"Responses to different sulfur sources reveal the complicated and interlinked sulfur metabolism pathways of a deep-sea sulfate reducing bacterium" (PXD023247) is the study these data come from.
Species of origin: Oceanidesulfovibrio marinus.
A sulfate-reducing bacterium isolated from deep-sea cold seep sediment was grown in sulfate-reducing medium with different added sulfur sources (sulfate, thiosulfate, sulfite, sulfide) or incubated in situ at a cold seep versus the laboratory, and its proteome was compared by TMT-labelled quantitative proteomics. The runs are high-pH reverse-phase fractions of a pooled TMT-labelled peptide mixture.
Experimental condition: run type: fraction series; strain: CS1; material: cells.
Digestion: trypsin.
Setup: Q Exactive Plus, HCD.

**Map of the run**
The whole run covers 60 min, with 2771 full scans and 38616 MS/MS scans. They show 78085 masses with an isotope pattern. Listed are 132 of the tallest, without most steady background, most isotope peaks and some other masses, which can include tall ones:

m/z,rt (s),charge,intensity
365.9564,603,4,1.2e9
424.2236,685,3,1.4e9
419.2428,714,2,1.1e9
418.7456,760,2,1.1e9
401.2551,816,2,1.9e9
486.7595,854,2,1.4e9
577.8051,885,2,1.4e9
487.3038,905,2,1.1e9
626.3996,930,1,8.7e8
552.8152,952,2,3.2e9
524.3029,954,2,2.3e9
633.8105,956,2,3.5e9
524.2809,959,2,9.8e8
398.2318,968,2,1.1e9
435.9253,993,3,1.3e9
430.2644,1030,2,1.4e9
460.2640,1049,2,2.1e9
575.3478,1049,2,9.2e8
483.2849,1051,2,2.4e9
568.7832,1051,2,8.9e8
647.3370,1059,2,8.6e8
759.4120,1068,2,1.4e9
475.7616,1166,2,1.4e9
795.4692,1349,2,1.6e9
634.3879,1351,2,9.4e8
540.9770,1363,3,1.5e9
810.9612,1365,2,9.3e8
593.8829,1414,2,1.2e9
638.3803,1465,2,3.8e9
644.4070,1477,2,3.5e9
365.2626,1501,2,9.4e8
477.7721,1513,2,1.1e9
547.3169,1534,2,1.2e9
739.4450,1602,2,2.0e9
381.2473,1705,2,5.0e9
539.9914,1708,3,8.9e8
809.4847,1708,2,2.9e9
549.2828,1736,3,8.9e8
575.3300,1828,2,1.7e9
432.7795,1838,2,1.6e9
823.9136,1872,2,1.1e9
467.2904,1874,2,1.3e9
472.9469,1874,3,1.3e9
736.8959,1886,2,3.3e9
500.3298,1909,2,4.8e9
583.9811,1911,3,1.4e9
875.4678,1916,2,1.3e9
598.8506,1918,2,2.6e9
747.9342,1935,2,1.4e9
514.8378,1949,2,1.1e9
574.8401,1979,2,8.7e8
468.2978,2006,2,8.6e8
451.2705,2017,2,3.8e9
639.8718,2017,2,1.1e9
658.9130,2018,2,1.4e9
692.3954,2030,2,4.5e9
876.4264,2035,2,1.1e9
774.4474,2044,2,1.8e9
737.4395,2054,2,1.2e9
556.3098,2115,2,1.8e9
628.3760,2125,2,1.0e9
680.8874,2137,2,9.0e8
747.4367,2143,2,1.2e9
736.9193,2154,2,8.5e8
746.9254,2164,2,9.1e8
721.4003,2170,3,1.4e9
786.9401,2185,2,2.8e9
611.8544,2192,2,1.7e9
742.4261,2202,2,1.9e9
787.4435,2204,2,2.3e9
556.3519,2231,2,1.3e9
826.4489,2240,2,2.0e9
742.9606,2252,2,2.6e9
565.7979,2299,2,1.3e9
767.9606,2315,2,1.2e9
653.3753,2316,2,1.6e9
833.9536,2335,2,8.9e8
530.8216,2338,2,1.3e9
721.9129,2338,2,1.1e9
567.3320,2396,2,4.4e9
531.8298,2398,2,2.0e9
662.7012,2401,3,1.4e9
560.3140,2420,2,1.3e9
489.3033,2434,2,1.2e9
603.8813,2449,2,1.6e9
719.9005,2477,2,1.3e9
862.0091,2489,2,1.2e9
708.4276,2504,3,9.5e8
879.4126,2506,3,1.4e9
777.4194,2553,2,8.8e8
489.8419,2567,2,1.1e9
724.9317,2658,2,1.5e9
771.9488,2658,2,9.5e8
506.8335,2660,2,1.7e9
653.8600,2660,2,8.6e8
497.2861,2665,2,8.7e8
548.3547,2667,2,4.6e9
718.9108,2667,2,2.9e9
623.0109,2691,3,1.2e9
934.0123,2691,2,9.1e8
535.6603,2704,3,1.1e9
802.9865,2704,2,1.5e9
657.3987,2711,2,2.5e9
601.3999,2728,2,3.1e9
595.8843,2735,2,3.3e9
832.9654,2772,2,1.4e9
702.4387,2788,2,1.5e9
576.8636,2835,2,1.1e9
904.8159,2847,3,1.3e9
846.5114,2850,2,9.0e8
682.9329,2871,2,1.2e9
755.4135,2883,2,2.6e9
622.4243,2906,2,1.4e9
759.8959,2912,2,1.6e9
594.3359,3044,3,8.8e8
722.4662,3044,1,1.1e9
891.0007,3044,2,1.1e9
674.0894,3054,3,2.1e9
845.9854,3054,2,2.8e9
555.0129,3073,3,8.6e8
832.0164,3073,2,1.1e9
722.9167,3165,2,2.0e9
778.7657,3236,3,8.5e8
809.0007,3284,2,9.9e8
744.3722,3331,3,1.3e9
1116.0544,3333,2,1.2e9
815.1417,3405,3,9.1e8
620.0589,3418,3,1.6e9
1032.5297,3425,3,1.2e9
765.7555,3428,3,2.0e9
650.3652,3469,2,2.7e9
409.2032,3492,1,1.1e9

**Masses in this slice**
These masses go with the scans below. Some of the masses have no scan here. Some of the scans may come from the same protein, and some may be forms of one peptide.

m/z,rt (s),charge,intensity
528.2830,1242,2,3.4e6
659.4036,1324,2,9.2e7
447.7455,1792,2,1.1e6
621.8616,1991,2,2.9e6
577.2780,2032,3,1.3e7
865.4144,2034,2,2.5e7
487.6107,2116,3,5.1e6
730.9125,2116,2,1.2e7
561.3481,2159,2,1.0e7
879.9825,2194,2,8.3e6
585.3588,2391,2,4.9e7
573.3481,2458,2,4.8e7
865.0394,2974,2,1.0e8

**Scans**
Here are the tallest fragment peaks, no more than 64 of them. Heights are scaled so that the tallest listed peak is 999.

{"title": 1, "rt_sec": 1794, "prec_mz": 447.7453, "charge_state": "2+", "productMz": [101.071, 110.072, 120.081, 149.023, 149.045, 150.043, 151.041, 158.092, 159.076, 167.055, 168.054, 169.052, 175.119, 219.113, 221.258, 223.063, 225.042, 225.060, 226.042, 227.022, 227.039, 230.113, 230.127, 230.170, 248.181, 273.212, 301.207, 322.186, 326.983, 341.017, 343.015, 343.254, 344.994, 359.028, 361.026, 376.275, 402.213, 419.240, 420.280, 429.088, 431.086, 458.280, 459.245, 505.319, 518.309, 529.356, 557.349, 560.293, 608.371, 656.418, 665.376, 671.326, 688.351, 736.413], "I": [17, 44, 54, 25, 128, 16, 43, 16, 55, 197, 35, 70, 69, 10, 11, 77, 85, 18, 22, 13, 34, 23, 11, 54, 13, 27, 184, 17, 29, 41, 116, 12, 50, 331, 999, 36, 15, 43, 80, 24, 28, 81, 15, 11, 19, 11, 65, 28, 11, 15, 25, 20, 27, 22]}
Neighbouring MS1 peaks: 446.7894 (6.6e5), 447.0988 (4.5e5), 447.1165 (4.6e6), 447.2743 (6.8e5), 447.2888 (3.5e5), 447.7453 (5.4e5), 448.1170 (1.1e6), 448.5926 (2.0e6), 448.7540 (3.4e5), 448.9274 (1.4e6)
Annotated peaks:
175.12 → y1 +R
322.19 → y2 +F
419.24 → y3 +P
518.31 → y4 +V
665.38 → y5 +F
736.41 → y6 +A
159.08 → b2 +TG
230.11 → b3 +A
158.09 → y1-NH3
402.21 → y3-NH3
120.08 → imm F
First choice: TGAFVPFR (prob. 0.90)

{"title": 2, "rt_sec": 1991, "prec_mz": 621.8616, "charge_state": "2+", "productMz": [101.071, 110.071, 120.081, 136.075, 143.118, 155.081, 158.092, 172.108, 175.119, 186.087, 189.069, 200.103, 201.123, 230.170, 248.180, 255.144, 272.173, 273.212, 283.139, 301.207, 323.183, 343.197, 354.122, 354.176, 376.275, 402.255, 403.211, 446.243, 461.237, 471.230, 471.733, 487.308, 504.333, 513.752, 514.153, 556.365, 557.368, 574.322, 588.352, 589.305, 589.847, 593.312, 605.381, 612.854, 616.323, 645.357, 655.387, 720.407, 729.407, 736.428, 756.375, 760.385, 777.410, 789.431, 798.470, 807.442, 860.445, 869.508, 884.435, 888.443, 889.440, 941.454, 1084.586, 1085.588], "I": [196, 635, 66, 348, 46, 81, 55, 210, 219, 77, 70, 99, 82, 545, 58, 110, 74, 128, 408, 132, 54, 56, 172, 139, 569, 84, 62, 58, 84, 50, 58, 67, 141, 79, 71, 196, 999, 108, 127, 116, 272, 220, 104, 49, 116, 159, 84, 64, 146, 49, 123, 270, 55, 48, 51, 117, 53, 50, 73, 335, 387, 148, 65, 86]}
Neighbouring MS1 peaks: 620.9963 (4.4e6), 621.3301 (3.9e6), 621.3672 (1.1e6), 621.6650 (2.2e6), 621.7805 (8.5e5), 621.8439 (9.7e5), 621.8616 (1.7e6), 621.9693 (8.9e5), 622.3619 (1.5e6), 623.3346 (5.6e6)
Annotated peaks:
175.12 → y1 +R
655.39 → y6
301.21 → b1 +(tmt)-A
402.26 → b2 +T
798.47 → b5 +WPL
869.51 → b6 +A
158.09 → y1-NH3
273.21 → a1
612.85 → parent-H2O++
101.07 → imm Q
230.17 → tag ion
First choice: (tmt)-ATWPLAAQR (prob. 0.90)

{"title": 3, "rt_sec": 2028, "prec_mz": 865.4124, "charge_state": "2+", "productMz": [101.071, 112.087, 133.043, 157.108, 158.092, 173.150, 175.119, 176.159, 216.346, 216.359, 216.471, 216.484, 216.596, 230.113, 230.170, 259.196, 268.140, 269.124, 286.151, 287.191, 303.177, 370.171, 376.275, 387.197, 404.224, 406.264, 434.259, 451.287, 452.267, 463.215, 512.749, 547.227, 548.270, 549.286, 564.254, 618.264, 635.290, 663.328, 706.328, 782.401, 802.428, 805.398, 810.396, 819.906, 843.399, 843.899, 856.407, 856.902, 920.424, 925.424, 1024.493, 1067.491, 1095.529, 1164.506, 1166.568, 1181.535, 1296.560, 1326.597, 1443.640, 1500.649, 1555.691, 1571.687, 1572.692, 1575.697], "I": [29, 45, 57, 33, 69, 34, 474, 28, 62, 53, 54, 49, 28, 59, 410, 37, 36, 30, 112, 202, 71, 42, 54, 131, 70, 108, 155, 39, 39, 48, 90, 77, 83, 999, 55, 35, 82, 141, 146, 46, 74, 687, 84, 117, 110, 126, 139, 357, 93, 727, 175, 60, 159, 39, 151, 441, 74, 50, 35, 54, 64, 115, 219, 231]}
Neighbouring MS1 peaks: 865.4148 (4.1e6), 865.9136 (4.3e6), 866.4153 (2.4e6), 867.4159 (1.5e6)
Annotated peaks:
175.12 → y1 +R
303.18 → y2 +Q
404.22 → y3 +T
564.25 → y4 +C(cam)
635.29 → y5 +A
706.33 → y6 +A
805.40 → y7 +V
920.42 → y8 +D
1067.49 → y9 +F
1181.54 → y10 +N
1296.56 → y11 +D
1443.64 → y12 +F
287.19 → b1 +(tmt)-G
434.26 → b2 +F
549.29 → b3 +D
663.33 → b4 +N
810.40 → b5 +F
925.42 → b6 +D
1024.49 → b7 +V
1095.53 → b8 +A
1166.57 → b9 +A
1326.60 → b10 +C(cam)
1555.69 → b12 +TQ
157.11 → y1-H2O
158.09 → y1-NH3
286.15 → y2-NH3
387.20 → y3-NH3
547.23 → y4-NH3
618.26 → y5-NH3
1164.51 → y10-NH3
259.20 → a1
406.26 → a2
782.40 → a5
856.41 → parent-H2O++
856.90 → parent-NH3++
230.11 → internal TQ
101.07 → imm Q
112.09 → imm R-NH3
133.04 → imm C(cam)
230.17 → tag ion
First choice: (tmt)-GFDNFDVAAC(cam)TQR (prob. 0.99)

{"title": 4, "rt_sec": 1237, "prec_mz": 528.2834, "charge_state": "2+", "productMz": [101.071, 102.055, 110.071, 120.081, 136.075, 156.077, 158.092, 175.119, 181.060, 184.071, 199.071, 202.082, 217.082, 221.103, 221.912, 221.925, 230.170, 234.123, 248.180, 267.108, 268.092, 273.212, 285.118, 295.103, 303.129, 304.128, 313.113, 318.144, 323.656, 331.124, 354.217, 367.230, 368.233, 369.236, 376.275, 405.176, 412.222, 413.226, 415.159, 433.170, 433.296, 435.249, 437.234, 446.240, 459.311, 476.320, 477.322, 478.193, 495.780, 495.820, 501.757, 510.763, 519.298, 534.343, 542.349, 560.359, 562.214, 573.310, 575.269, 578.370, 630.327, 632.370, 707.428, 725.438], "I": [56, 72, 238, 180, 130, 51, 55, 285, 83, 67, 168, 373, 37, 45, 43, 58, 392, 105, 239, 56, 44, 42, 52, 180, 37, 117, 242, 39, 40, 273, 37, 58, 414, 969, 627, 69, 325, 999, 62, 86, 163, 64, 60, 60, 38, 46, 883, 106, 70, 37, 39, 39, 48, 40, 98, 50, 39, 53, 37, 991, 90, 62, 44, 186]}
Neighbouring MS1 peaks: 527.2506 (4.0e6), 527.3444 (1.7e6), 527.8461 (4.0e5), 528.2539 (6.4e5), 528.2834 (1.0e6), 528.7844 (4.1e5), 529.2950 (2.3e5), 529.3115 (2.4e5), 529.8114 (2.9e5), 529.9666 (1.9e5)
Annotated peaks:
376.28 → y1 +K(tmt)
477.32 → y2 +T
578.37 → y3 +T
725.44 → y4 +F
217.08 → b2 +(ac)-SS
331.12 → b3 +N
478.19 → b4 +F
459.31 → y2-H2O
560.36 → y3-H2O
707.43 → y4-H2O
354.22 → y4-H2O++
199.07 → b2-H2O
313.11 → b3-H2O
562.21 → b5-NH3
102.06 → a1
303.13 → a3
120.08 → imm F
230.17 → tag ion
First choice: (ac)-SSNFTTK(tmt) (prob. 0.99)

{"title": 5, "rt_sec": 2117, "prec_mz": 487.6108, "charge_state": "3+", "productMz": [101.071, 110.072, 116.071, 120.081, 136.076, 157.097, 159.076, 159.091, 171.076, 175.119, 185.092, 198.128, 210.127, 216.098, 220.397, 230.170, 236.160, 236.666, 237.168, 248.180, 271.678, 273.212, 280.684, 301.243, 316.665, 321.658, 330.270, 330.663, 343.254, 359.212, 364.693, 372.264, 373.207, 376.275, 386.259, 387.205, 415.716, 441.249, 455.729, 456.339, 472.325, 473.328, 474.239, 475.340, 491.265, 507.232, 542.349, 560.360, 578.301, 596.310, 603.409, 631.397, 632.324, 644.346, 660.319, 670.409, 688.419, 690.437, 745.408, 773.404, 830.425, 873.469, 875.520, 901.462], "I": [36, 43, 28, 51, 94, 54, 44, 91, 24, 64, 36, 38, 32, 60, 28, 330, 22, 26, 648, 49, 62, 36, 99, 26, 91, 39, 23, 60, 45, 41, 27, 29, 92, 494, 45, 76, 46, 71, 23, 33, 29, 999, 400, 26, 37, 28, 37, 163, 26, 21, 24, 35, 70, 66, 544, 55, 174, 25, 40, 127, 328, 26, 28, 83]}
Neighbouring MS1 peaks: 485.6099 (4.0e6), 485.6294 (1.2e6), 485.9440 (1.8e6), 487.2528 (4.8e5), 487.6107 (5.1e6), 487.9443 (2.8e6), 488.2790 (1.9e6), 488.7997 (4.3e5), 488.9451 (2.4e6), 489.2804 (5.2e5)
Annotated peaks:
376.28 → y1 +K(tmt)
473.33 → y2 +P
237.17 → y2++
560.36 → y3 +S
280.68 → y3++
631.40 → y4 +A
688.42 → y5 +G
359.21 → b1 +(tmt)-E
474.24 → b2 +D
660.32 → b3 +W
773.40 → b4 +L
830.43 → b5 +G
901.46 → b6 +A
542.35 → y3-H2O
271.68 → y3-H2O++
670.41 → y5-H2O
632.32 → a3
745.41 → a4
873.47 → a6
157.10 → internal SP-CO
159.08 → internal AS
185.09 → internal SP
216.10 → internal GAS
159.09 → imm W
230.17 → tag ion
First choice: (tmt)-EDWLGASPK(tmt) (prob. 0.99)

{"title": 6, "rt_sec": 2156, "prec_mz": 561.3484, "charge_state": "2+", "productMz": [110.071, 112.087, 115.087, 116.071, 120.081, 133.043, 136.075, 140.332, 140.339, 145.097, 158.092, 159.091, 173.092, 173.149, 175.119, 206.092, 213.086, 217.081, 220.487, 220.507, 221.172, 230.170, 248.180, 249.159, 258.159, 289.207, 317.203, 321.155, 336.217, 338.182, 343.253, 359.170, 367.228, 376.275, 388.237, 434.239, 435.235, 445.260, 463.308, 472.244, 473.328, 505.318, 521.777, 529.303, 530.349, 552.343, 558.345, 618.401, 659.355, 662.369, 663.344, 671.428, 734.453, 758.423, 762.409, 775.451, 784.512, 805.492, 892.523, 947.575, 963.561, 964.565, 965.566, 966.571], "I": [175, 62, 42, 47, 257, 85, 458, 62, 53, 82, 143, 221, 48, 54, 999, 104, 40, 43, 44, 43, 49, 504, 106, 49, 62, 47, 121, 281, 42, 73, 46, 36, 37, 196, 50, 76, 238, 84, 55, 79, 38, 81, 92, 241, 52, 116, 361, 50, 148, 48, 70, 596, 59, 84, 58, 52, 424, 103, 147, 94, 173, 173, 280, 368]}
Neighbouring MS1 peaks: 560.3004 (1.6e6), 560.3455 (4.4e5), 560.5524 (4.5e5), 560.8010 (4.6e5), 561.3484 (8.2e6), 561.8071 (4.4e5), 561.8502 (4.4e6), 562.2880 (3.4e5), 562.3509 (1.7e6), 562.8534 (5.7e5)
Annotated peaks:
175.12 → y1 +R
338.18 → y2 +Y
734.45 → y6
805.49 → y7 +A
317.20 → b1 +(tmt)-S
388.24 → b2 +A
445.26 → b3 +G
558.35 → b4 +L
671.43 → b5 +L
784.51 → b6 +L
947.58 → b7 +Y
158.09 → y1-NH3
321.16 → y2-NH3
434.24 → y3-NH3
289.21 → a1
530.35 → a4
552.34 → parent-H2O++
112.09 → imm R-NH3
136.08 → imm Y
230.17 → tag ion
First choice: (tmt)-SAGLLLYR (prob. 0.99)

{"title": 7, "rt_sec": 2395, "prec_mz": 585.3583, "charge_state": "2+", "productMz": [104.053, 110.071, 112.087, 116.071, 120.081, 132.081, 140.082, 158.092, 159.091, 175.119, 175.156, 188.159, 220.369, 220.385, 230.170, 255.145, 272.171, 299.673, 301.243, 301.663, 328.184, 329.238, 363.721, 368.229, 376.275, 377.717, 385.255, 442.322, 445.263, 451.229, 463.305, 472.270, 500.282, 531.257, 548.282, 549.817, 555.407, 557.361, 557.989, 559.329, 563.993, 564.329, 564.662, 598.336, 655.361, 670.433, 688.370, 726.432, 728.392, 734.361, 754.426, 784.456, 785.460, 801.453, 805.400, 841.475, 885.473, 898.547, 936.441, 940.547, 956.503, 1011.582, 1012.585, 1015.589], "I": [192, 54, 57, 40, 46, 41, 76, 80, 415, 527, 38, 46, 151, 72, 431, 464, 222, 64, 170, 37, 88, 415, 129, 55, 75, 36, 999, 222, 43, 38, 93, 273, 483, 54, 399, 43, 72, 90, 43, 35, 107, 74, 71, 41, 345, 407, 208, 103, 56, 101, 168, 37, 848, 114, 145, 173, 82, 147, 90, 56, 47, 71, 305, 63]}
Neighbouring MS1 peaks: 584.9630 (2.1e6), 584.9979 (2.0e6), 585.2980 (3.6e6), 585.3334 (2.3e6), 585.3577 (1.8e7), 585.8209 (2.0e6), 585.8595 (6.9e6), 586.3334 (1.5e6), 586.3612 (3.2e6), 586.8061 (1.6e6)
Annotated peaks:
175.12 → y1 +R
272.17 → y2 +P
385.26 → y3 +L
500.28 → y4 +D
728.39 → y6 +ID
841.48 → y7 +I
329.24 → b1 +(tmt)-V
442.32 → b2 +I
555.41 → b3 +I
670.43 → b4 +D
785.46 → b5 +D
898.55 → b6 +L
158.09 → y1-NH3
255.15 → y2-NH3
368.23 → y3-NH3
301.24 → a1
112.09 → imm R-NH3
230.17 → tag ion
First choice: (tmt)-VIIDDLPR (prob. 0.99)

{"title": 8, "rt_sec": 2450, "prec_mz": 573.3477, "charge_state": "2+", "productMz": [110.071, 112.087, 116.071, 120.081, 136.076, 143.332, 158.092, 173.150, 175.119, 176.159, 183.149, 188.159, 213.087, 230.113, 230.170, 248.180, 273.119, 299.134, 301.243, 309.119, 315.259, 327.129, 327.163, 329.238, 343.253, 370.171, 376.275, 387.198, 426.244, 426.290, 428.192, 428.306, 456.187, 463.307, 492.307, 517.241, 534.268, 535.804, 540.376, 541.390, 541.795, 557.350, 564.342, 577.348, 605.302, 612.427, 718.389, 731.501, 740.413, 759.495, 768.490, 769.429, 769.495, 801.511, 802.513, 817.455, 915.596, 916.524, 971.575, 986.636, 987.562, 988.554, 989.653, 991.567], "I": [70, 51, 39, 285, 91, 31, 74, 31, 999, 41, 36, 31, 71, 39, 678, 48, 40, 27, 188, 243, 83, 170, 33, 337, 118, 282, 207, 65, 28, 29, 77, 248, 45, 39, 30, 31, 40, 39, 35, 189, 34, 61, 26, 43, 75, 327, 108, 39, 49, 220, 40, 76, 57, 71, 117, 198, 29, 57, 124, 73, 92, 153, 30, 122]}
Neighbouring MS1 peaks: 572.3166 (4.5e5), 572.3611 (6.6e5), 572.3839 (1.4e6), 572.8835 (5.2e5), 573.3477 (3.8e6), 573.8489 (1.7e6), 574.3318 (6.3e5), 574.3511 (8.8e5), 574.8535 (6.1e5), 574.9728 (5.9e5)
Annotated peaks:
175.12 → y1 +R
387.20 → y3 +PD
534.27 → y4 +F
605.30 → y5 +A
718.39 → y6 +I
817.46 → y7 +V
329.24 → b1 +(tmt)-V
428.31 → b2 +V
541.39 → b3 +I
612.43 → b4 +A
759.50 → b5 +F
971.58 → b7 +PD
158.09 → y1-NH3
273.12 → y2-NH3
370.17 → y3-NH3
517.24 → y4-NH3
301.24 → a1
731.50 → a5
564.34 → parent-H2O++
213.09 → internal PD
112.09 → imm R-NH3
120.08 → imm F
230.17 → tag ion
First choice: (tmt)-VVIAFPDR (prob. 0.99)

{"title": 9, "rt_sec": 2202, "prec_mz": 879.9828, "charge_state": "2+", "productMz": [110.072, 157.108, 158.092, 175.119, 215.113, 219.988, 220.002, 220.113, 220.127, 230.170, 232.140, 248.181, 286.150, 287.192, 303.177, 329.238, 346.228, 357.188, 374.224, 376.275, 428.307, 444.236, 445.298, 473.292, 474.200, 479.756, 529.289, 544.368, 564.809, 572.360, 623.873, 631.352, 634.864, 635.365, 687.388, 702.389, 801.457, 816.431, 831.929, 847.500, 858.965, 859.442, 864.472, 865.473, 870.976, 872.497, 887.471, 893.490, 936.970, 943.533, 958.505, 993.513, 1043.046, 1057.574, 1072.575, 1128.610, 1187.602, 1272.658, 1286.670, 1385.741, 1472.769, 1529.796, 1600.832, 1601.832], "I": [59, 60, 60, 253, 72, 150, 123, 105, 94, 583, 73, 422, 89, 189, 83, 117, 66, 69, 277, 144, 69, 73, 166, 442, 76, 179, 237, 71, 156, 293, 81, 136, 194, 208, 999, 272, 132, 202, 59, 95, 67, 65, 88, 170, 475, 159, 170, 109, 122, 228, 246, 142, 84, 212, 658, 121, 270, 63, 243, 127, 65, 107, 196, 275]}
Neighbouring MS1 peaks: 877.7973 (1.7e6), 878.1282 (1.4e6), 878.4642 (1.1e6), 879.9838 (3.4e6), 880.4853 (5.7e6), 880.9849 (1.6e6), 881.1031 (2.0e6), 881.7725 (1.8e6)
Annotated peaks:
175.12 → y1 +R
232.14 → y2 +G
303.18 → y3 +A
631.35 → y7
702.39 → y8 +A
801.46 → y9 +V
872.50 → y10 +A
943.53 → y11 +A
1072.58 → y12 +E
1187.60 → y13 +D
1286.67 → y14 +V
1472.77 → y16 +SV
287.19 → b1 +(tmt)-G
374.22 → b2 +S
473.29 → b3 +V
572.36 → b4 +V
687.39 → b5 +D
816.43 → b6 +E
887.47 → b7 +A
958.51 → b8 +A
1057.57 → b9 +V
1128.61 → b10 +A
1272.66 → b12 +GS
1385.74 → b13 +L
157.11 → y1-H2O
158.09 → y1-NH3
215.11 → y2-NH3
286.15 → y3-NH3
357.19 → y4-NH3
346.23 → a2
445.30 → a3
544.37 → a4
870.98 → parent-H2O++
230.17 → tag ion
First choice: (tmt)-GSVVDEAAVAGSLAAGR (prob. 0.99)

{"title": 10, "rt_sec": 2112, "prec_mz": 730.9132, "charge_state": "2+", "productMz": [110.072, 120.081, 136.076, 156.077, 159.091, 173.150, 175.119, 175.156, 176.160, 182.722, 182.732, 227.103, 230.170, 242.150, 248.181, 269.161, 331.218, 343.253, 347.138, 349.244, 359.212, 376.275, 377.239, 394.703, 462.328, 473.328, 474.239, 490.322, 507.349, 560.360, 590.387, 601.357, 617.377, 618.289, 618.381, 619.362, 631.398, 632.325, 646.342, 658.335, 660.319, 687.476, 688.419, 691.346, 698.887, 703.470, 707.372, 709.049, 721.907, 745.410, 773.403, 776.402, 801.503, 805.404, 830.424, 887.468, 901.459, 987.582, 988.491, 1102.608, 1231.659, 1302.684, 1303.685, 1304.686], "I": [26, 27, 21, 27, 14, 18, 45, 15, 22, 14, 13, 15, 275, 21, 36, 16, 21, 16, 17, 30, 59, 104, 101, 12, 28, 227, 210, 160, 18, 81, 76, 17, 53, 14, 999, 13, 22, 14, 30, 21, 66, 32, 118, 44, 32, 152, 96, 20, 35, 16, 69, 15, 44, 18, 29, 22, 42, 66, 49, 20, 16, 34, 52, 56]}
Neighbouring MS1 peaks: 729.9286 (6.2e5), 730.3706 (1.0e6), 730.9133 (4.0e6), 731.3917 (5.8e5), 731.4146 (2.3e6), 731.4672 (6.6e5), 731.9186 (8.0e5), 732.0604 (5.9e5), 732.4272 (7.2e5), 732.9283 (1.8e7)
The same neutral mass as scan 5, at another charge and at about the same time. The peaks in common include that scan's b4, b5, b6, y1, y2, y3, y4 and y5.
Annotated peaks:
376.28 → y1 +K(tmt)
473.33 → y2 +P
560.36 → y3 +S
631.40 → y4 +A
688.42 → y5 +G
801.50 → y6 +L
987.58 → y7 +W
1102.61 → y8 +D
359.21 → b1 +(tmt)-E
474.24 → b2 +D
660.32 → b3 +W
773.40 → b4 +L
830.42 → b5 +G
901.46 → b6 +A
988.49 → b7 +S
331.22 → a1
632.33 → a3
745.41 → a4
721.91 → parent-H2O++
242.15 → internal LGA
159.09 → imm W
230.17 → tag ion
First choice: (tmt)-EDWLGASPK(tmt) (prob. 0.99)

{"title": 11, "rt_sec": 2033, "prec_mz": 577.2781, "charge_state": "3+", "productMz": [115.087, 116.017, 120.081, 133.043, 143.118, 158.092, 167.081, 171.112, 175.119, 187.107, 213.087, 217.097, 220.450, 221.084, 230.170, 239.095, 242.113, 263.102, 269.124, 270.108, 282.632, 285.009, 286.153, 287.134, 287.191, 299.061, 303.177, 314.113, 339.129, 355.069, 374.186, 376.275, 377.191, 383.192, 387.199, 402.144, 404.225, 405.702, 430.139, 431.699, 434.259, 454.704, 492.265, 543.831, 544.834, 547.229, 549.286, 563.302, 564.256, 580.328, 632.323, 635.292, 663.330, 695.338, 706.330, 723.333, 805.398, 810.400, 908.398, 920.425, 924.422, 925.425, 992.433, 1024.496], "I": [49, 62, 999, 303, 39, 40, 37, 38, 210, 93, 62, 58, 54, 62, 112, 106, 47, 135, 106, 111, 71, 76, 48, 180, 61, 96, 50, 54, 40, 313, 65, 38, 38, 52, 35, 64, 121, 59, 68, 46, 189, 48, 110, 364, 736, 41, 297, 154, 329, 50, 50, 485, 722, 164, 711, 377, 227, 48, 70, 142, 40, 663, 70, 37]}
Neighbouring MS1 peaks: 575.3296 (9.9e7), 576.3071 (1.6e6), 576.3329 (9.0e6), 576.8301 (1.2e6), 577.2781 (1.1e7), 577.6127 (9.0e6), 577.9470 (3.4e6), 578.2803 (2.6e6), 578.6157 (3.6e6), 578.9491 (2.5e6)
Same neutral mass as scan 3, at another charge and at about the same time. Shared peaks include that scan's y1, y2, y3, y4, y5, y6, y7 and y8.
Annotated peaks:
175.12 → y1 +R
303.18 → y2 +Q
404.23 → y3 +T
564.26 → y4 +C(cam)
282.63 → y4++
635.29 → y5 +A
706.33 → y6 +A
805.40 → y7 +V
920.43 → y8 +D
287.19 → b1 +(tmt)-G
434.26 → b2 +F
549.29 → b3 +D
663.33 → b4 +N
810.40 → b5 +F
925.43 → b6 +D
1024.50 → b7 +V
158.09 → y1-NH3
286.15 → y2-NH3
387.20 → y3-NH3
547.23 → y4-NH3
908.40 → b6-NH3
143.12 → internal VA-CO
171.11 → internal VA
263.10 → internal FD
120.08 → imm F
133.04 → imm C(cam)
230.17 → tag ion
First choice: (tmt)-GFDNFDVAAC(cam)TQR (prob. 0.99)

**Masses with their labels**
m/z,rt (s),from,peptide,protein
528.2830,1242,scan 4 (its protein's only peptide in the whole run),(ac)-SSNFTTK(tmt),Iron-containing alcohol dehydrogenase (A0ABX6NHB5) (rests on one peptide)
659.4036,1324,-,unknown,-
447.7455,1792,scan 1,TGAFVPFR,Sorbosone dehydrogenase family protein (A0ABX6NDK2)
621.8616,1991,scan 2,(tmt)-ATWPLAAQR,DUF2088 domain-containing protein (A0ABX6NCC2)
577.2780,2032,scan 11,(tmt)-GFDNFDVAAC(cam)TQR,Hydroxyacid dehydrogenase (A0ABX6NI82)
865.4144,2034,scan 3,(tmt)-GFDNFDVAAC(cam)TQR,Hydroxyacid dehydrogenase (A0ABX6NI82)
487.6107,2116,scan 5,(tmt)-EDWLGASPK(tmt),DUF2088 domain-containing protein (A0ABX6NCC2)
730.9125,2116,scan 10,(tmt)-EDWLGASPK(tmt),DUF2088 domain-containing protein (A0ABX6NCC2)
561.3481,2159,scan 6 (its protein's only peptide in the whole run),(tmt)-SAGLLLYR,NUDIX domain-containing protein (A0ABX6NMN3) (rests on one peptide)
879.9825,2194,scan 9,(tmt)-GSVVDEAAVAGSLAAGR,Hydroxyacid dehydrogenase (A0ABX6NI82)
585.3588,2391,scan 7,(tmt)-VIIDDLPR,Sorbosone dehydrogenase family protein (A0ABX6NDK2)
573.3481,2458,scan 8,(tmt)-VVIAFPDR,DUF2088 domain-containing protein (A0ABX6NCC2)
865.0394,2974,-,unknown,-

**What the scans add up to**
- Scans 1 and 7: 2 peptides of Sorbosone dehydrogenase family protein (E8L03_02330, A0ABX6NDK2). These scans cover residues 222-229 and 387-394 of its 469 residues.
- Scans 2, 5, 8 and 10: 3 peptides of DUF2088 domain-containing protein (E8L03_03240, A0ABX6NCC2). These scans cover residues 67-74, 217-225 and 274-282 of its 477 residues.
- Scans 3, 9 and 11: 2 peptides of Hydroxyacid dehydrogenase (E8L03_15975, A0ABX6NI82). These scans cover residues 78-90 and 240-256 of its 333 residues.